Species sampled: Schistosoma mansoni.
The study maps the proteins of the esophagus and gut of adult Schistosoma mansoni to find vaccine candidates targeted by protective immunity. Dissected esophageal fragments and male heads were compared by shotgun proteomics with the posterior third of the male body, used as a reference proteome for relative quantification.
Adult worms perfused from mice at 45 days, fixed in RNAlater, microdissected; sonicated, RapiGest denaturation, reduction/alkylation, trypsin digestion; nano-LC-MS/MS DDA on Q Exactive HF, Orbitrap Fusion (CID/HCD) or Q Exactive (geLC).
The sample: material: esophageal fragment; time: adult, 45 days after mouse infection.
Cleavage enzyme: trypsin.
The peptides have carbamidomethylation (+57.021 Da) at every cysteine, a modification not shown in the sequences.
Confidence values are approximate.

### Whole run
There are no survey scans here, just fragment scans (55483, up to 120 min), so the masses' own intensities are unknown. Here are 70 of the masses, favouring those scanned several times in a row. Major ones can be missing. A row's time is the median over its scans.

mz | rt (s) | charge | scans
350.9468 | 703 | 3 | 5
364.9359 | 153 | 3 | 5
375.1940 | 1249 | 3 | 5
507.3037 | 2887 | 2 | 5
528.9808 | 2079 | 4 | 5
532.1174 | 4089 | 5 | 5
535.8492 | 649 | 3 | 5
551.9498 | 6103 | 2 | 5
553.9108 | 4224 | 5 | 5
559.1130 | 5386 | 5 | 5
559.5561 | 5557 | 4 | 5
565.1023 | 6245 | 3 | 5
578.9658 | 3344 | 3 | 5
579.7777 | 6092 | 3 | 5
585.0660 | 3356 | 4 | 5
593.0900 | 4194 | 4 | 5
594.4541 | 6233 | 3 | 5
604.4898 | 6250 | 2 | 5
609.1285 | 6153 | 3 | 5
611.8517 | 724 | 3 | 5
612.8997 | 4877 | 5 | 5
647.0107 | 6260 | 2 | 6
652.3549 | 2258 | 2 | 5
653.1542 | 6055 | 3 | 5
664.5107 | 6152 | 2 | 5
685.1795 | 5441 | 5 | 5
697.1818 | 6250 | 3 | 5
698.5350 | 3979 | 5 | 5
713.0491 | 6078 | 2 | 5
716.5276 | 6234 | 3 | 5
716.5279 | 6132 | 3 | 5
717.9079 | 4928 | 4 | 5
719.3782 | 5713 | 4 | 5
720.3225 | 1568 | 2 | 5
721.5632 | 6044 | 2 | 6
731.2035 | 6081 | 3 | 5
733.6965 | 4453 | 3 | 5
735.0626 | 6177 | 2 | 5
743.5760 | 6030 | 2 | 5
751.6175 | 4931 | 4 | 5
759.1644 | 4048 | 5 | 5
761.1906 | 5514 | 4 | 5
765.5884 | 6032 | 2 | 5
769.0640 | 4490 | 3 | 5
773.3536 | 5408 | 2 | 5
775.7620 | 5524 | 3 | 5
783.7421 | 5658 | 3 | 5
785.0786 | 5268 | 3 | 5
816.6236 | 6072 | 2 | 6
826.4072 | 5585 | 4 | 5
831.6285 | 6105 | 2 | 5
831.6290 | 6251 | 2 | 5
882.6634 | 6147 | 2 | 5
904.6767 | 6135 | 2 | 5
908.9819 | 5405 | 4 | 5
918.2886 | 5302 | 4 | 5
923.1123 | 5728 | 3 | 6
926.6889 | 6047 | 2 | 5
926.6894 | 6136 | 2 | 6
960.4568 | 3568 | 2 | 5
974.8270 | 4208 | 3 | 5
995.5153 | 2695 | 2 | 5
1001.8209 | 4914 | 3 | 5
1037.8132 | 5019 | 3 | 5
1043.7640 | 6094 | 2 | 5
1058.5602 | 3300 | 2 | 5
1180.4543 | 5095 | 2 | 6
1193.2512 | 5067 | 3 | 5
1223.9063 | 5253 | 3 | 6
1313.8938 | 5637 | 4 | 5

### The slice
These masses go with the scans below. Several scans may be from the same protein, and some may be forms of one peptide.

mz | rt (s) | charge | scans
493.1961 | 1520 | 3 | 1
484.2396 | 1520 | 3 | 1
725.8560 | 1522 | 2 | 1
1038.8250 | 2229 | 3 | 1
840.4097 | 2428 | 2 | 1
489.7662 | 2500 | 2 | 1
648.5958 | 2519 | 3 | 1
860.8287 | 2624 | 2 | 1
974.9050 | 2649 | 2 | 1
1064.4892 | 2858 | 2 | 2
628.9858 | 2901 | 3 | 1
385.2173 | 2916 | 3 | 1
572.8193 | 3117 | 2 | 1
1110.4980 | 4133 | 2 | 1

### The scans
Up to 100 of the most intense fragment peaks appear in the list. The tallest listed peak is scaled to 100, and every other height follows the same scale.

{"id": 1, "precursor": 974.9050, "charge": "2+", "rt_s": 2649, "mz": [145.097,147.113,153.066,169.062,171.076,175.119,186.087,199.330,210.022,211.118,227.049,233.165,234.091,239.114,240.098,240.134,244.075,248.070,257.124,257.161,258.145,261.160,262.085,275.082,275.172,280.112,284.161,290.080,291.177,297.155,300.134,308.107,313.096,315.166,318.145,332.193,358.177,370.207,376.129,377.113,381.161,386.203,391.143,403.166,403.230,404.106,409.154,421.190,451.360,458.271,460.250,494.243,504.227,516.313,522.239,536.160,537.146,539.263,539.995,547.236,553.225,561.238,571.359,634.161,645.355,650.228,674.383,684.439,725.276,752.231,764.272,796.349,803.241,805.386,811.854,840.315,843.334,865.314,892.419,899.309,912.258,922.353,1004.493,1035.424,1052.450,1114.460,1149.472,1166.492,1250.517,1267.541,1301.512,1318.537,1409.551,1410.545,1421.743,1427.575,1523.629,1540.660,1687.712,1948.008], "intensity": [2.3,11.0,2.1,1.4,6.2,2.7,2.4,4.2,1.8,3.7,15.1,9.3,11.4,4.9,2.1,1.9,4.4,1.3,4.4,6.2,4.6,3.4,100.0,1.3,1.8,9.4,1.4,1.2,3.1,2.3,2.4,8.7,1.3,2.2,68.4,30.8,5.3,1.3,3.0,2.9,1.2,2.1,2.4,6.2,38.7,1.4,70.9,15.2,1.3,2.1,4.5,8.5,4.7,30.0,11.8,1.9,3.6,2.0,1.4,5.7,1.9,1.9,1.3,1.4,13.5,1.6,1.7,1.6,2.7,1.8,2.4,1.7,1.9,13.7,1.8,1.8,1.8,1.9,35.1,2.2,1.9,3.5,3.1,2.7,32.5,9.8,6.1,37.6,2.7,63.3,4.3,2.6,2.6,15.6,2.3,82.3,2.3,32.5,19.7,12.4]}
Hits: {"TCFLCTNCSCELAGQK": "very strong, 99%"}
Labelled peaks: y1 = 147.113, GQ internal = 186.087, FL-CO internal = 233.165, a2 = 234.091, b2-H2O = 244.075, CS internal = 248.070, AGQ internal = 257.124, y2-H2O = 257.161, y2-NH3 = 258.145, FL internal = 261.160, b2 = 262.085, NC internal = 275.082, y2 = 275.172, CF-CO internal = 280.112, CE internal = 290.080, CF internal = 308.107, y3-NH3 = 315.166, y3 = 332.193, LAGQ internal = 370.207, CTN internal = 376.129, SCE internal = 377.113, a3 = 381.161, y4-NH3 = 386.203, b3-H2O = 391.143, CEL internal = 403.166, y4 = 403.230, b3 = 409.154, CFL internal = 421.190, a4 = 494.243, b4-H2O = 504.227, y5 = 516.313, b4 = 522.239, CTNC internal = 536.160, CSCE internal = 537.146, y6 = 645.355, y7 = 805.386, y8 = 892.419, y9-NH3 = 1035.424, y9 = 1052.450, y10-NH3 = 1149.472, y10 = 1166.492, y11-NH3 = 1250.517, y11 = 1267.541, y12-H2O = 1409.551, y12-NH3 = 1410.545, y12 = 1427.575, y13-NH3 = 1523.629, y13 = 1540.660, y14 = 1687.712

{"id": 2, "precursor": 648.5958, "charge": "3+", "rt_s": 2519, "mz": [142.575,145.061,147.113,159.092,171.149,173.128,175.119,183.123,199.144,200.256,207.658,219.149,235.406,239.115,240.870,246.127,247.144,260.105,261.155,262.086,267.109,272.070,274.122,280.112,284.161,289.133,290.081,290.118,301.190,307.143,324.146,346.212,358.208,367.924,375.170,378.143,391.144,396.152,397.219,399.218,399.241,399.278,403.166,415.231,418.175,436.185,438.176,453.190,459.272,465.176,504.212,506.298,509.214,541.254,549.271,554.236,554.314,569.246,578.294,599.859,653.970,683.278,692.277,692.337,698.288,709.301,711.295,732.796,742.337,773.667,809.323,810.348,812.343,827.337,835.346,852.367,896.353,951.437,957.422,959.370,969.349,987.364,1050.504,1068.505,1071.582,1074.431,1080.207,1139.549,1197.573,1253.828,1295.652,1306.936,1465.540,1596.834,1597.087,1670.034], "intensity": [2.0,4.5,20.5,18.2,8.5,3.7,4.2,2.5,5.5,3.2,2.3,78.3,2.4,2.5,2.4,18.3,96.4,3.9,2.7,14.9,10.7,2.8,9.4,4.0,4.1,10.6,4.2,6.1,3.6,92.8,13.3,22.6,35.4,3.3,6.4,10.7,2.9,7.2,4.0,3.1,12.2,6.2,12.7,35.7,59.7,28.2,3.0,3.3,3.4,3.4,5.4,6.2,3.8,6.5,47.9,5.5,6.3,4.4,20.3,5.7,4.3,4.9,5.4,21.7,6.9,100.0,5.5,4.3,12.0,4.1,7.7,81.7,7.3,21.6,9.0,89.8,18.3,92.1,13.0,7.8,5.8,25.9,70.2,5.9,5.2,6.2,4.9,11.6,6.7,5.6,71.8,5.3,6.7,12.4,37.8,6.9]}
Hits: {"GSTWHEECFTCIECK": "very strong, 99%"}
Labelled peaks: b2 = 145.061, y1 = 147.113, immonium W = 159.092, y2-H2O = 289.133, y2-NH3 = 290.118, y2 = 307.143, TCI internal = 375.170, HEE-H2O internal = 378.143, HEE internal = 396.152, CIE internal = 403.166, y3-H2O = 418.175, y3 = 436.185, WHE internal = 453.190, TCIE internal = 504.212, a5 = 541.254, y4 = 549.271, TWHE internal = 554.236, b5 = 569.246, y5-NH3 = 692.277, b6 = 698.288, y5 = 709.301, b7-H2O = 809.323, y6 = 810.348, b7 = 827.337, y7 = 957.422, a8 = 959.370, b8-H2O = 969.349, b8 = 987.364
Probably mixed in: VFVVCNYGPGGK, 2+, precursor 648.82. Ions: b2 = 247.144, y3 = 261.155, b3 = 346.212, y4 = 358.208, y5 = 415.231, y6 = 578.294, y7 = 692.337, y8 = 852.367, y9 = 951.437, y10 = 1050.504, y11 = 1197.573

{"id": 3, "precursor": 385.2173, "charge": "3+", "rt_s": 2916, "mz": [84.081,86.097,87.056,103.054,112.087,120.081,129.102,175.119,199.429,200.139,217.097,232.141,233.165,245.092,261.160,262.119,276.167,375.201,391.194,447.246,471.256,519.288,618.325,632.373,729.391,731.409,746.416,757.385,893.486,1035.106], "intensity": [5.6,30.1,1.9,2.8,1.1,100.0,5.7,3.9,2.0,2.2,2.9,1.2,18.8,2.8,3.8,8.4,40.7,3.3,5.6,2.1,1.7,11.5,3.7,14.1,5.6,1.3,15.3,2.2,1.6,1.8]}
Hits: {"FLFNLKDTR": "very strong, 99%"}
Labelled peaks: immonium K-NH3 = 84.081, immonium L/I = 86.097, immonium N = 87.056, immonium R-NH3 = 112.087, immonium F = 120.081, y1 = 175.119, a2 = 233.165, b2 = 261.160, FN internal = 262.119, y2 = 276.167, LFN internal = 375.201, y3 = 391.194, y7²⁺ = 447.246, NLKD internal = 471.256, y4 = 519.288, b5-NH3 = 618.325, y5 = 632.373, y6-NH3 = 729.391, y6 = 746.416, y7 = 893.486

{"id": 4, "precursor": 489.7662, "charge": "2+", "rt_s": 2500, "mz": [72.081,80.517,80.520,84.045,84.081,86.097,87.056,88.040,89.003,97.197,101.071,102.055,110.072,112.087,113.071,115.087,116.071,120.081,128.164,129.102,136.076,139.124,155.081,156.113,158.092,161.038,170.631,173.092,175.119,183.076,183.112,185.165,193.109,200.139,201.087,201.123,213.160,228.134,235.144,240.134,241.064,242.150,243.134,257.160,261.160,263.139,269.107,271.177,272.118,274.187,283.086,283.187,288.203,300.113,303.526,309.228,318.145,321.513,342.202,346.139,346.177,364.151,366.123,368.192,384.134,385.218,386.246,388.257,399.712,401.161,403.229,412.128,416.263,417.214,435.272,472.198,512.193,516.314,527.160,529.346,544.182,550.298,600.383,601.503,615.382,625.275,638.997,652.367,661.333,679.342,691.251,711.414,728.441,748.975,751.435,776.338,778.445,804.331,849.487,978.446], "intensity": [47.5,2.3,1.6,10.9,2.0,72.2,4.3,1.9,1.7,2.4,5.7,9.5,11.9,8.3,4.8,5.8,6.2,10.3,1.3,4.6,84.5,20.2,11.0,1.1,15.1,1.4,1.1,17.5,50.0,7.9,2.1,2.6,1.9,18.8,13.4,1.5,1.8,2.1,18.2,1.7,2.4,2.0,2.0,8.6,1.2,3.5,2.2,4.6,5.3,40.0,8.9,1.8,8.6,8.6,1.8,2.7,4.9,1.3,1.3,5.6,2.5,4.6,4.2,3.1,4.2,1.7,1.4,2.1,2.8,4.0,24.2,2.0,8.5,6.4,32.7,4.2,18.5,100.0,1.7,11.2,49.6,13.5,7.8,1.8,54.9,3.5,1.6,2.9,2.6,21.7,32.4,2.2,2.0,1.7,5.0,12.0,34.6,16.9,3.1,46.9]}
Hits: {"EAYVLEVR": "very strong, 99%"}
Labelled peaks: immonium V = 72.081, immonium E-H2O = 84.045, immonium L/I = 86.097, a1 = 102.055, immonium R-NH3 = 112.087, immonium Y = 136.076, y1-NH3 = 158.092, a2 = 173.092, y1 = 175.119, b2-H2O = 183.076, VL-CO internal = 185.165, b2 = 201.087, VL internal = 213.160, YV-CO internal = 235.144, LE internal = 243.134, y2-NH3 = 257.160, YV internal = 263.139, y2 = 274.187, VLE internal = 342.202, b3-H2O = 346.139, b3 = 364.151, y3-H2O = 385.218, y3 = 403.229, y4 = 516.314, y5 = 615.382, y6 = 778.445, y7 = 849.487

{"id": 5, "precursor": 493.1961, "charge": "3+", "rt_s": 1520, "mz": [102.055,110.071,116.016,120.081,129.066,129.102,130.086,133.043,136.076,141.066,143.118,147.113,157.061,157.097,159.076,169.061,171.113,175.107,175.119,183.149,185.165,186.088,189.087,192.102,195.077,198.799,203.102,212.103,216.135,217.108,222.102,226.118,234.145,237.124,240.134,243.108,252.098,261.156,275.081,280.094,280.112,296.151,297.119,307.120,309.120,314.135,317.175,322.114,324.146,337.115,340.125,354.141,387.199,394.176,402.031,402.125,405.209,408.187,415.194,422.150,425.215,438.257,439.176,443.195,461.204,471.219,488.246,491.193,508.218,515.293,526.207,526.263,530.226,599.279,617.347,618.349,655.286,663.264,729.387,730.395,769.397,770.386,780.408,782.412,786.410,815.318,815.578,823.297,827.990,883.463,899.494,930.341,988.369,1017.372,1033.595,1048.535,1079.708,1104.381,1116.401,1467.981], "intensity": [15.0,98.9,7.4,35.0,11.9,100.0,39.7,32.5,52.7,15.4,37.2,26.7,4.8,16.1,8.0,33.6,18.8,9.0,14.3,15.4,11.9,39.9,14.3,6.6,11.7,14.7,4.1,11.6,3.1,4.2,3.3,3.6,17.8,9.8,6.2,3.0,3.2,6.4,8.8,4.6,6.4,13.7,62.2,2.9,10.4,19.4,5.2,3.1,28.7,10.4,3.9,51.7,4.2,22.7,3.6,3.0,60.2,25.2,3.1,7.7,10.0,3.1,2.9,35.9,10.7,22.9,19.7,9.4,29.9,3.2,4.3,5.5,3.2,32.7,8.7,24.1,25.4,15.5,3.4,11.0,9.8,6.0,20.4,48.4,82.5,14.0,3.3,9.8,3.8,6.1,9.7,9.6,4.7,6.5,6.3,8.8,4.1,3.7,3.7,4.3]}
Hits: {"HWHSDCFNCSK": "very strong, 99%"}
Labelled peaks: immonium H = 110.071, immonium F = 120.081, y1-H2O = 129.102, y1-NH3 = 130.086, immonium C(cam) = 133.043, y1 = 147.113, y2-H2O = 216.135, b3-H2O²⁺ = 222.102, y2 = 234.145, a2 = 296.151, HSD-H2O internal = 322.114, b2 = 324.146, HSD internal = 340.125, y3 = 394.176, CFN internal = 422.150, b3-H2O = 443.195, b3 = 461.204, y4-NH3 = 491.193, y4 = 508.218, WHSD internal = 526.207, b4-H2O = 530.226, y5 = 655.286, b5 = 663.264, y6 = 815.318, b6 = 823.297, y7 = 930.341, y8 = 1017.372

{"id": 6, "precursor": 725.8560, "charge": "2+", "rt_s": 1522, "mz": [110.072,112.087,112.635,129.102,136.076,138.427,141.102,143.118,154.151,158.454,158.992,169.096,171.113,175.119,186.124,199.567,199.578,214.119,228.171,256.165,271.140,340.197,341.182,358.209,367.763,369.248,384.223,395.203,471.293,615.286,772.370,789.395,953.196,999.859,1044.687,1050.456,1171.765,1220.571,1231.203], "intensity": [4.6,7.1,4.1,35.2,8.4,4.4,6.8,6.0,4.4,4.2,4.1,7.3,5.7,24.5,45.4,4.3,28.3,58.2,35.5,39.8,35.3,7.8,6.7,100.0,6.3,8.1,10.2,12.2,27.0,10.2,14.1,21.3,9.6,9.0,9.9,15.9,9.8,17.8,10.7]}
Hits: {"NVGIYDGESGQRR": "strong, 90%"}
Labelled peaks: immonium R-NH3 = 112.087, immonium Y = 136.076, y1 = 175.119, a2 = 186.124, b2 = 214.119, b3 = 271.140, b4 = 384.223, y7²⁺ = 395.203, y7-NH3 = 772.370, y7 = 789.395, y9-NH3 = 1050.456, y11-NH3 = 1220.571

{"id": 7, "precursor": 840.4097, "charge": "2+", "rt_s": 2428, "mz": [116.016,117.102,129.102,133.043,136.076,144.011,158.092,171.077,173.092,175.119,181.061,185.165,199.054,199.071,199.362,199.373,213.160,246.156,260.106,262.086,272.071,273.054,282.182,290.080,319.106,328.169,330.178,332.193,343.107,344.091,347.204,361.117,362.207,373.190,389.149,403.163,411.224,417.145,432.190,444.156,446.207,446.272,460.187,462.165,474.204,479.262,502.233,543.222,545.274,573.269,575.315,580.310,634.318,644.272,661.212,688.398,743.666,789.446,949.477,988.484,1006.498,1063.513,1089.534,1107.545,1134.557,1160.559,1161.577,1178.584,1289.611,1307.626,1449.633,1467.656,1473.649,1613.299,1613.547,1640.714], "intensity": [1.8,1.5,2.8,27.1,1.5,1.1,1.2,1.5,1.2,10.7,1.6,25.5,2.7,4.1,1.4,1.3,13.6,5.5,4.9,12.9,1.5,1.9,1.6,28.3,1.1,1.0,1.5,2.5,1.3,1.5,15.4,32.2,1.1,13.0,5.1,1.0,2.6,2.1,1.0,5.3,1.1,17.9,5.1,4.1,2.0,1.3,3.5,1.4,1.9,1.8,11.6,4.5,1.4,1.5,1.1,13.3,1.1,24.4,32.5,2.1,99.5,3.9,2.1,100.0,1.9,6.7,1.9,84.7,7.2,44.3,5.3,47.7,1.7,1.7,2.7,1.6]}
Hits: {"IVCEATGCTLEVTAR": "very strong, 99%"}
Labelled peaks: immonium C(cam) = 133.043, y1-NH3 = 158.092, AT internal = 173.092, y1 = 175.119, a2 = 185.165, b2 = 213.160, y2 = 246.156, VC internal = 260.106, CT internal = 262.086, CE-H2O internal = 272.071, CE internal = 290.080, TGC internal = 319.106, y3-NH3 = 330.178, CEA-H2O internal = 343.107, y3 = 347.204, CEA internal = 361.117, b3 = 373.190, VCE internal = 389.149, GCTL internal = 432.190, y4 = 446.272, VCEA internal = 460.187, CEAT internal = 462.165, b4 = 502.233, y10-H2O²⁺ = 545.274, b5 = 573.269, y5 = 575.315, y6 = 688.398, y7 = 789.446, y8 = 949.477, y9-H2O = 988.484, y9 = 1006.498, y10-H2O = 1089.534, y10 = 1107.545, y11 = 1178.584, y12-H2O = 1289.611, y12 = 1307.626, y13-H2O = 1449.633, y13 = 1467.656

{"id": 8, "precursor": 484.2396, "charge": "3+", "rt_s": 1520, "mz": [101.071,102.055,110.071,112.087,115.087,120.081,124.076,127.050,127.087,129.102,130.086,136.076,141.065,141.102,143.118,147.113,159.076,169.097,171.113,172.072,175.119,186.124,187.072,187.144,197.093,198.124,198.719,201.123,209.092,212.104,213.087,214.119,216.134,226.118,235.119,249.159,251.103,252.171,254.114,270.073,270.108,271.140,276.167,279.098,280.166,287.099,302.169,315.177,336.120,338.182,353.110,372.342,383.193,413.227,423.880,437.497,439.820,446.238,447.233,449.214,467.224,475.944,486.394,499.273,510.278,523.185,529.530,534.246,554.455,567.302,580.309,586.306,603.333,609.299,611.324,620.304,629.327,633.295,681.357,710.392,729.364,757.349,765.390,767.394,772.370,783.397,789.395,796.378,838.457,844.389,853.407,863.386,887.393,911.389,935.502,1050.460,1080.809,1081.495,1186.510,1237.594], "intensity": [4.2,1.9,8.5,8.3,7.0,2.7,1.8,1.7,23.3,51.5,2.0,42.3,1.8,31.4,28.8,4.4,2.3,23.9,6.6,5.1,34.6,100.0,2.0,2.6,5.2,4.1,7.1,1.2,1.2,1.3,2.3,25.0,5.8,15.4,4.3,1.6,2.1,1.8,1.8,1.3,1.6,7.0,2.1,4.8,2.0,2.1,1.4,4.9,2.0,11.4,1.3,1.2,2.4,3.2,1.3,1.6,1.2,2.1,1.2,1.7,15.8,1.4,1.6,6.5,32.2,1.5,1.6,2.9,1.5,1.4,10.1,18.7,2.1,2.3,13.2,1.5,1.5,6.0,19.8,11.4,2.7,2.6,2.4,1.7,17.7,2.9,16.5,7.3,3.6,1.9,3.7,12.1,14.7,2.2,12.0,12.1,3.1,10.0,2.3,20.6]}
Same neutral mass as scan 6, in a different charge state and at about the same time. Recurring here: that scan's b2, b3, y1 and y7.
Hits: {"NVGIYDGESGQRR": "very strong, 99%"}
Labelled peaks: immonium Q = 101.071, immonium E = 102.055, immonium R-NH3 = 112.087, immonium Y = 136.076, y1 = 175.119, a2 = 186.124, b2-NH3 = 197.093, b2 = 214.119, b3-NH3 = 254.114, b3 = 271.140, y5²⁺ = 302.169, YDG internal = 336.120, y4-NH3 = 499.273, y9²⁺ = 534.246, y5-NH3 = 586.306, y5 = 603.333, y7-NH3 = 772.370, y7 = 789.395, y8-NH3 = 887.393, y9-NH3 = 1050.460, y11 = 1237.594

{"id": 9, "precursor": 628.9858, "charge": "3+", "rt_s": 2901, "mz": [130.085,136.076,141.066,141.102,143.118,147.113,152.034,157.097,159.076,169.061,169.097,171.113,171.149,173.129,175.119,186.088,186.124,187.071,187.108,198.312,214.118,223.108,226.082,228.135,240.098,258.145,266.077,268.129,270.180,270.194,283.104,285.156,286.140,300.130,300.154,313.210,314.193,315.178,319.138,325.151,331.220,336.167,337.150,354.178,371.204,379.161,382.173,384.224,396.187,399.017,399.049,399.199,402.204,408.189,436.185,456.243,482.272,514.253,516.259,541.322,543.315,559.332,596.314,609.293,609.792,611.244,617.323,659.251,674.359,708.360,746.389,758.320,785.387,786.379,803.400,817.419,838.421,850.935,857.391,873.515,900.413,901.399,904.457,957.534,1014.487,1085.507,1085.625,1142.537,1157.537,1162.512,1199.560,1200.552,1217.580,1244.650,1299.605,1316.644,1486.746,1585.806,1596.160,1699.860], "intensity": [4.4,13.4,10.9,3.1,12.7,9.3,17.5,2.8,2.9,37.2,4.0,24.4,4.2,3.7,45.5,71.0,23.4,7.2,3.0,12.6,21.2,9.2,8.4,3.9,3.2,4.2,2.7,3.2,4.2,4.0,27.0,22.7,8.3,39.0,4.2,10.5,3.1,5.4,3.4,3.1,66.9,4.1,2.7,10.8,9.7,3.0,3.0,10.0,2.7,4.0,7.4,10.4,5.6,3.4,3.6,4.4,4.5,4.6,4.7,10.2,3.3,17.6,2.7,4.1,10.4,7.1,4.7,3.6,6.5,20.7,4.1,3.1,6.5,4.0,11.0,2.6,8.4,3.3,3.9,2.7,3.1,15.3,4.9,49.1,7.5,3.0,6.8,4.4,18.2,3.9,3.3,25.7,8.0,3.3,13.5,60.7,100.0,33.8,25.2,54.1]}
Hits: {"GQNVAVVGELDEDLDRR": "very strong, 99%"}
Labelled peaks: VA-CO internal = 143.118, VG internal = 157.097, GE-CO internal = 159.076, b2-NH3 = 169.061, VA internal = 171.113, y1 = 175.119, b2 = 186.088, NV-CO internal = 186.124, GE internal = 187.071, NV internal = 214.118, VGE-H2O internal = 268.129, VAV internal = 270.180, b3-NH3 = 283.104, NVA internal = 285.156, VGE internal = 286.140, b3 = 300.130, GEL internal = 300.154, y2-H2O = 313.210, y2-NH3 = 314.193, y2 = 331.220, a4 = 371.204, b4-NH3 = 382.173, NVAV internal = 384.224, b4 = 399.199, y6²⁺ = 402.204, y8²⁺ = 516.259, y4-H2O = 541.322, y4 = 559.332, y10²⁺ = 609.293, y5 = 674.359, y12²⁺ = 708.360, y6-H2O = 785.387, y6-NH3 = 786.379, y6 = 803.400, y7-H2O = 900.413, y7-NH3 = 901.399, y8-NH3 = 1014.487, y9-H2O = 1142.537, y10-H2O = 1199.560, y10-NH3 = 1200.552, y10 = 1217.580, y11 = 1316.644, y13 = 1486.746, y14 = 1585.806, y15 = 1699.860

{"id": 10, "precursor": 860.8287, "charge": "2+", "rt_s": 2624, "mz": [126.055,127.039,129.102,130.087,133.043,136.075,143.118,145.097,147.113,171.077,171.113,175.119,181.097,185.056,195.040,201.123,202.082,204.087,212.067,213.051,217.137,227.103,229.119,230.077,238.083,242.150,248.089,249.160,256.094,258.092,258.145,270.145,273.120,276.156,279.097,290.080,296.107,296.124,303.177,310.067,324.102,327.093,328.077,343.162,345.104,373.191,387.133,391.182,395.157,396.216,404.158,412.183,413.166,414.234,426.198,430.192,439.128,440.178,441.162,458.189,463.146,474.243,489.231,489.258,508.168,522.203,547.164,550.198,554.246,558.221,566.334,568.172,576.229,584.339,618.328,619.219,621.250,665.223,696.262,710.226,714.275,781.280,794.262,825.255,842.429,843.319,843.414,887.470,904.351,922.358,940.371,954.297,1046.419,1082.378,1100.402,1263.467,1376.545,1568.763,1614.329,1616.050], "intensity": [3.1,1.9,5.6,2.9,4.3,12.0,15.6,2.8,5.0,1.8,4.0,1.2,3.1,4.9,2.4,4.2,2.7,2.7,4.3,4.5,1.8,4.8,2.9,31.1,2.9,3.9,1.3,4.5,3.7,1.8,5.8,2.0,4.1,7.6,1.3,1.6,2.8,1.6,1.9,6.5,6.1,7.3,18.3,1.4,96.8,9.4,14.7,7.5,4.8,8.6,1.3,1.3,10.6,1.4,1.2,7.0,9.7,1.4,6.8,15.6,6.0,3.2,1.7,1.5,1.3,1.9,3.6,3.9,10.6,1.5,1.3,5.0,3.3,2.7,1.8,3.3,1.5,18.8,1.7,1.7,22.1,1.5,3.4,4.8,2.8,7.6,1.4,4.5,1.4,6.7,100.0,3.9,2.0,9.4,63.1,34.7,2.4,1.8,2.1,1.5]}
Hits: {"DNDLYCPECYDEK": "very strong, 99%"}
Labelled peaks: y1-H2O = 129.102, y1-NH3 = 130.087, immonium C(cam) = 133.043, immonium Y = 136.075, y1 = 147.113, DL-CO internal = 201.123, a2 = 202.082, b2-H2O = 212.067, b2-NH3 = 213.051, PE internal = 227.103, DL internal = 229.119, b2 = 230.077, CP internal = 258.092, y2-H2O = 258.145, y2 = 276.156, YD internal = 279.097, EC internal = 290.080, YC-CO internal = 296.107, YC internal = 324.102, b3-H2O = 327.093, b3-NH3 = 328.077, NDL internal = 343.162, b3 = 345.104, CPE internal = 387.133, y3 = 391.182, a4 = 430.192, CYD internal = 439.128, b4-H2O = 440.178, b4-NH3 = 441.162, b4 = 458.189, CPEC internal = 547.164, YCPE internal = 550.198, y4 = 554.246, ECYD internal = 568.172, b5 = 621.250, PECYD internal = 665.223, y5-H2O = 696.262, y5 = 714.275, b6 = 781.280, PECYDE internal = 794.262, y6 = 843.319, y7-H2O = 922.358, y7 = 940.371, y8 = 1100.402, y9 = 1263.467, y10 = 1376.545

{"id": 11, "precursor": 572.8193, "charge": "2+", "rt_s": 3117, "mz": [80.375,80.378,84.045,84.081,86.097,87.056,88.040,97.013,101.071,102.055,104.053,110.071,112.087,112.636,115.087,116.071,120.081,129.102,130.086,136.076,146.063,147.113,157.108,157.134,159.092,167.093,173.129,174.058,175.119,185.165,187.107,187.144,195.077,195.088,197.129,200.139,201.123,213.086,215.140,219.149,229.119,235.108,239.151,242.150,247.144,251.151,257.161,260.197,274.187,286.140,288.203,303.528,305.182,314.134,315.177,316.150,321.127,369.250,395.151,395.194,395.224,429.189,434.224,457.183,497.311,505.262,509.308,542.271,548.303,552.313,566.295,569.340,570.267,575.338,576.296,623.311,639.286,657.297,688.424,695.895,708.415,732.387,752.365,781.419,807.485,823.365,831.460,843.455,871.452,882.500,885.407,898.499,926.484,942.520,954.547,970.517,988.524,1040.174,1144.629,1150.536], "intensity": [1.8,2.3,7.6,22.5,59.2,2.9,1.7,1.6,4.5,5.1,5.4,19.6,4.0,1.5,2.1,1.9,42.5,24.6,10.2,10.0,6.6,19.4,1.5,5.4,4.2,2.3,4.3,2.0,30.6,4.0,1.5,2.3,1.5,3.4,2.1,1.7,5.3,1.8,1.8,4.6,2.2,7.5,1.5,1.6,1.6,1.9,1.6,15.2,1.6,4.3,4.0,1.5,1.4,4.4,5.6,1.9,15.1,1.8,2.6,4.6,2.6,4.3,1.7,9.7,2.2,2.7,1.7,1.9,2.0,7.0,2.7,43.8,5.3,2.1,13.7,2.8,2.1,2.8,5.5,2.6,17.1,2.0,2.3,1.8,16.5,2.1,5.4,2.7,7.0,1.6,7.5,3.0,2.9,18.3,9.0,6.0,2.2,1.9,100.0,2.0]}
Hits: {"(ac)-MFVRPPTVR": "very strong, 99%"}
Labelled peaks: immonium M = 104.053, immonium R-NH3 = 112.087, immonium F = 120.081, a1 = 146.063, y1-H2O = 157.108, b1 = 174.058, y1 = 175.119, y2-NH3 = 257.161, y2 = 274.187, b2 = 321.127, a4 = 548.303, y5-NH3 = 552.313, y5 = 569.340, b4 = 576.296, y6-NH3 = 708.415, y7-NH3 = 807.485, a7 = 843.455, b7 = 871.452, a8 = 942.520, y8-NH3 = 954.547, b8 = 970.517, parent = 1144.629
Probably mixed in: DFGHLSLDIK, 2+, precursor 572.80. Ions: y1 = 147.113, y2 = 260.197, b4 = 457.183, b5 = 570.267, y5 = 575.338, b6 = 657.297, y6 = 688.424, y8 = 882.500, b8 = 885.407

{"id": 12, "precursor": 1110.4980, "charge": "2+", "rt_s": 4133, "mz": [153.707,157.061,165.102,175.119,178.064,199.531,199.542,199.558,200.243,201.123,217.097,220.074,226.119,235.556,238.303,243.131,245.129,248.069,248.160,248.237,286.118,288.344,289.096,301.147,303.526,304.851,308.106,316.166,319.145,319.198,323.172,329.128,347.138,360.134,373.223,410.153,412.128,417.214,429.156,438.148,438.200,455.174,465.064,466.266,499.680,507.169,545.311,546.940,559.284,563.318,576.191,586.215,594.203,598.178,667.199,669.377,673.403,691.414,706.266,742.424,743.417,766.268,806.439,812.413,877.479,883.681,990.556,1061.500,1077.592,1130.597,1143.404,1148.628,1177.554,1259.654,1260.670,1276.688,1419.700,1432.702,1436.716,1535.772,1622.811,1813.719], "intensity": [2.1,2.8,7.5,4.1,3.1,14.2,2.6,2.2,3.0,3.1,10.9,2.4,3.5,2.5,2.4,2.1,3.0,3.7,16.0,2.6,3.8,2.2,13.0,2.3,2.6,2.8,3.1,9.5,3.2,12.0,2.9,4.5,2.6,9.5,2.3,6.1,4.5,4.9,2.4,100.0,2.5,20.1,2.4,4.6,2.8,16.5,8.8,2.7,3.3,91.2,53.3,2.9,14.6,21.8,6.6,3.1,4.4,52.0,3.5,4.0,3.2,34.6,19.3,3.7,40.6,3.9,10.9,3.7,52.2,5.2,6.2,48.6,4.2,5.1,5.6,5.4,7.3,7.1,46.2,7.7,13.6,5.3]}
Hits: unidentified

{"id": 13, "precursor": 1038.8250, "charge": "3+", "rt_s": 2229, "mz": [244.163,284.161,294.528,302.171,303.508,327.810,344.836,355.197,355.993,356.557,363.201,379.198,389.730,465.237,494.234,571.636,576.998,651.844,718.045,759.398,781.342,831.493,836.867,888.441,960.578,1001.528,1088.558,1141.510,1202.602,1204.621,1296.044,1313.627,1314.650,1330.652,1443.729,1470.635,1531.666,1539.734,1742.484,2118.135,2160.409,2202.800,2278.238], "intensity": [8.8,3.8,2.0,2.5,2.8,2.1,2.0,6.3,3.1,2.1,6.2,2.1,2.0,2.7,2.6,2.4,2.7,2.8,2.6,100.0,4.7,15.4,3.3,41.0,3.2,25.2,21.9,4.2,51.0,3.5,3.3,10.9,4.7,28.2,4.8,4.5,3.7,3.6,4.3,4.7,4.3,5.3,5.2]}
Hits: {"TSDETKHNEVNTNSNLQNSLEPAVESTR": "strong, 90%"}
Labelled peaks: y3 = 363.201, y7 = 759.398, b7-H2O = 781.342, y8 = 888.441, y9 = 1001.528, y10 = 1088.558, b10 = 1141.510, y11 = 1202.602, y12-NH3 = 1313.627, y12 = 1330.652, y13 = 1443.729, b13 = 1470.635

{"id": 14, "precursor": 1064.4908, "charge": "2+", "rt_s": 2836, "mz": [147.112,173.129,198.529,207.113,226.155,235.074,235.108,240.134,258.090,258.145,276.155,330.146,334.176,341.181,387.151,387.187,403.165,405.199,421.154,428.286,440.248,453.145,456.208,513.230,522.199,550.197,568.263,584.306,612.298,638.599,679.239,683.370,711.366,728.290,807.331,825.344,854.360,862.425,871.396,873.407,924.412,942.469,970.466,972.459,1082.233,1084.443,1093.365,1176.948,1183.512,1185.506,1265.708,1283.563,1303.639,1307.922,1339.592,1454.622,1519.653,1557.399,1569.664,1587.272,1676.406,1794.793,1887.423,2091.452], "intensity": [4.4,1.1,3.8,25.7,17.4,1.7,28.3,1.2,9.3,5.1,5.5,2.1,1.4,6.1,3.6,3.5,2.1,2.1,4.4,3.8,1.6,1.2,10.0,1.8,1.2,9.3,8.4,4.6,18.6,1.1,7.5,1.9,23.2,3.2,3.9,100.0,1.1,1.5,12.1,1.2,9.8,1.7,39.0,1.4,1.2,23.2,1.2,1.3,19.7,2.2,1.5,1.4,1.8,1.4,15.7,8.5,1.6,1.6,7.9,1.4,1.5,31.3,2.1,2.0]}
Hits: {"SFVPKDDGVVCVPCYEEK": "very strong, 99%"}
Labelled peaks: y1 = 147.112, a2 = 207.113, PK internal = 226.155, b2 = 235.108, PC internal = 258.090, y2-H2O = 258.145, y2 = 276.155, b3 = 334.176, PKD internal = 341.181, DDGV internal = 387.151, y3-H2O = 387.187, y3 = 405.199, PCY internal = 421.154, VPKD internal = 440.248, CYE internal = 453.145, PKDD internal = 456.208, PKDDG internal = 513.230, PCYE internal = 550.197, y4 = 568.263, PKDDGV internal = 612.298, PCYEE internal = 679.239, y5 = 728.290, y6-H2O = 807.331, y6 = 825.344, y7 = 924.412, y8 = 1084.443, y9 = 1183.512, b12 = 1303.639, y11 = 1339.592, y12 = 1454.622, y13 = 1569.664, y15 = 1794.793

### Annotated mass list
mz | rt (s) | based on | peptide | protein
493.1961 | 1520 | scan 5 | HWHSDCFNCSK | Putative four and A half lim domains (A0A3Q0KNU4)
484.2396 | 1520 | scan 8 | NVGIYDGESGQRR | HTH La-type RNA-binding domain-containing protein (A0A3Q0KF80)
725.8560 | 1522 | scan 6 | NVGIYDGESGQRR | HTH La-type RNA-binding domain-containing protein (A0A3Q0KF80)
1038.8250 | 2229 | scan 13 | TSDETKHNEVNTNSNLQNSLEPAVESTR | HTH La-type RNA-binding domain-containing protein (A0A3Q0KF80)
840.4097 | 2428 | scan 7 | IVCEATGCTLEVTAR | HTH La-type RNA-binding domain-containing protein (A0A3Q0KF80)
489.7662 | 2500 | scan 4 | EAYVLEVR | HTH La-type RNA-binding domain-containing protein (A0A3Q0KF80)
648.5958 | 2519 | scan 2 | GSTWHEECFTCIECK | Putative four and A half lim domains (A0A3Q0KNU4)
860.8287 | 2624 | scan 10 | DNDLYCPECYDEK | Putative four and A half lim domains (A0A3Q0KNU4)
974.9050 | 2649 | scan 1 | TCFLCTNCSCELAGQK | Putative four and A half lim domains (A0A3Q0KNU4)
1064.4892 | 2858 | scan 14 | SFVPKDDGVVCVPCYEEK | Putative four and A half lim domains (A0A3Q0KNU4)
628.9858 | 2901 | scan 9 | GQNVAVVGELDEDLDRR | LSM8
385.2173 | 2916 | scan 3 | FLFNLKDTR | HTH La-type RNA-binding domain-containing protein (A0A3Q0KF80)
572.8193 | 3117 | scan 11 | (ac)-MFVRPPTVR | HTH La-type RNA-binding domain-containing protein (A0A3Q0KF80)
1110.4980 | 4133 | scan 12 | unknown | -

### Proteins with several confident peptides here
- Scans 1, 2, 5, 10 and 14: 5 peptides of Putative four and A half lim domains (A0A3Q0KNU4). These scans cover residues 92-104, 127-141, 148-165, 192-207 and 251-261 of its 285 residues.
- Scans 3, 4, 6, 7, 8, 11 and 13: 6 peptides of HTH La-type RNA-binding domain-containing protein (A0A3Q0KF80). These scans cover residues 1-9, 46-53, 176-190, 303-311, 434-446 and 483-510 of its 519 residues.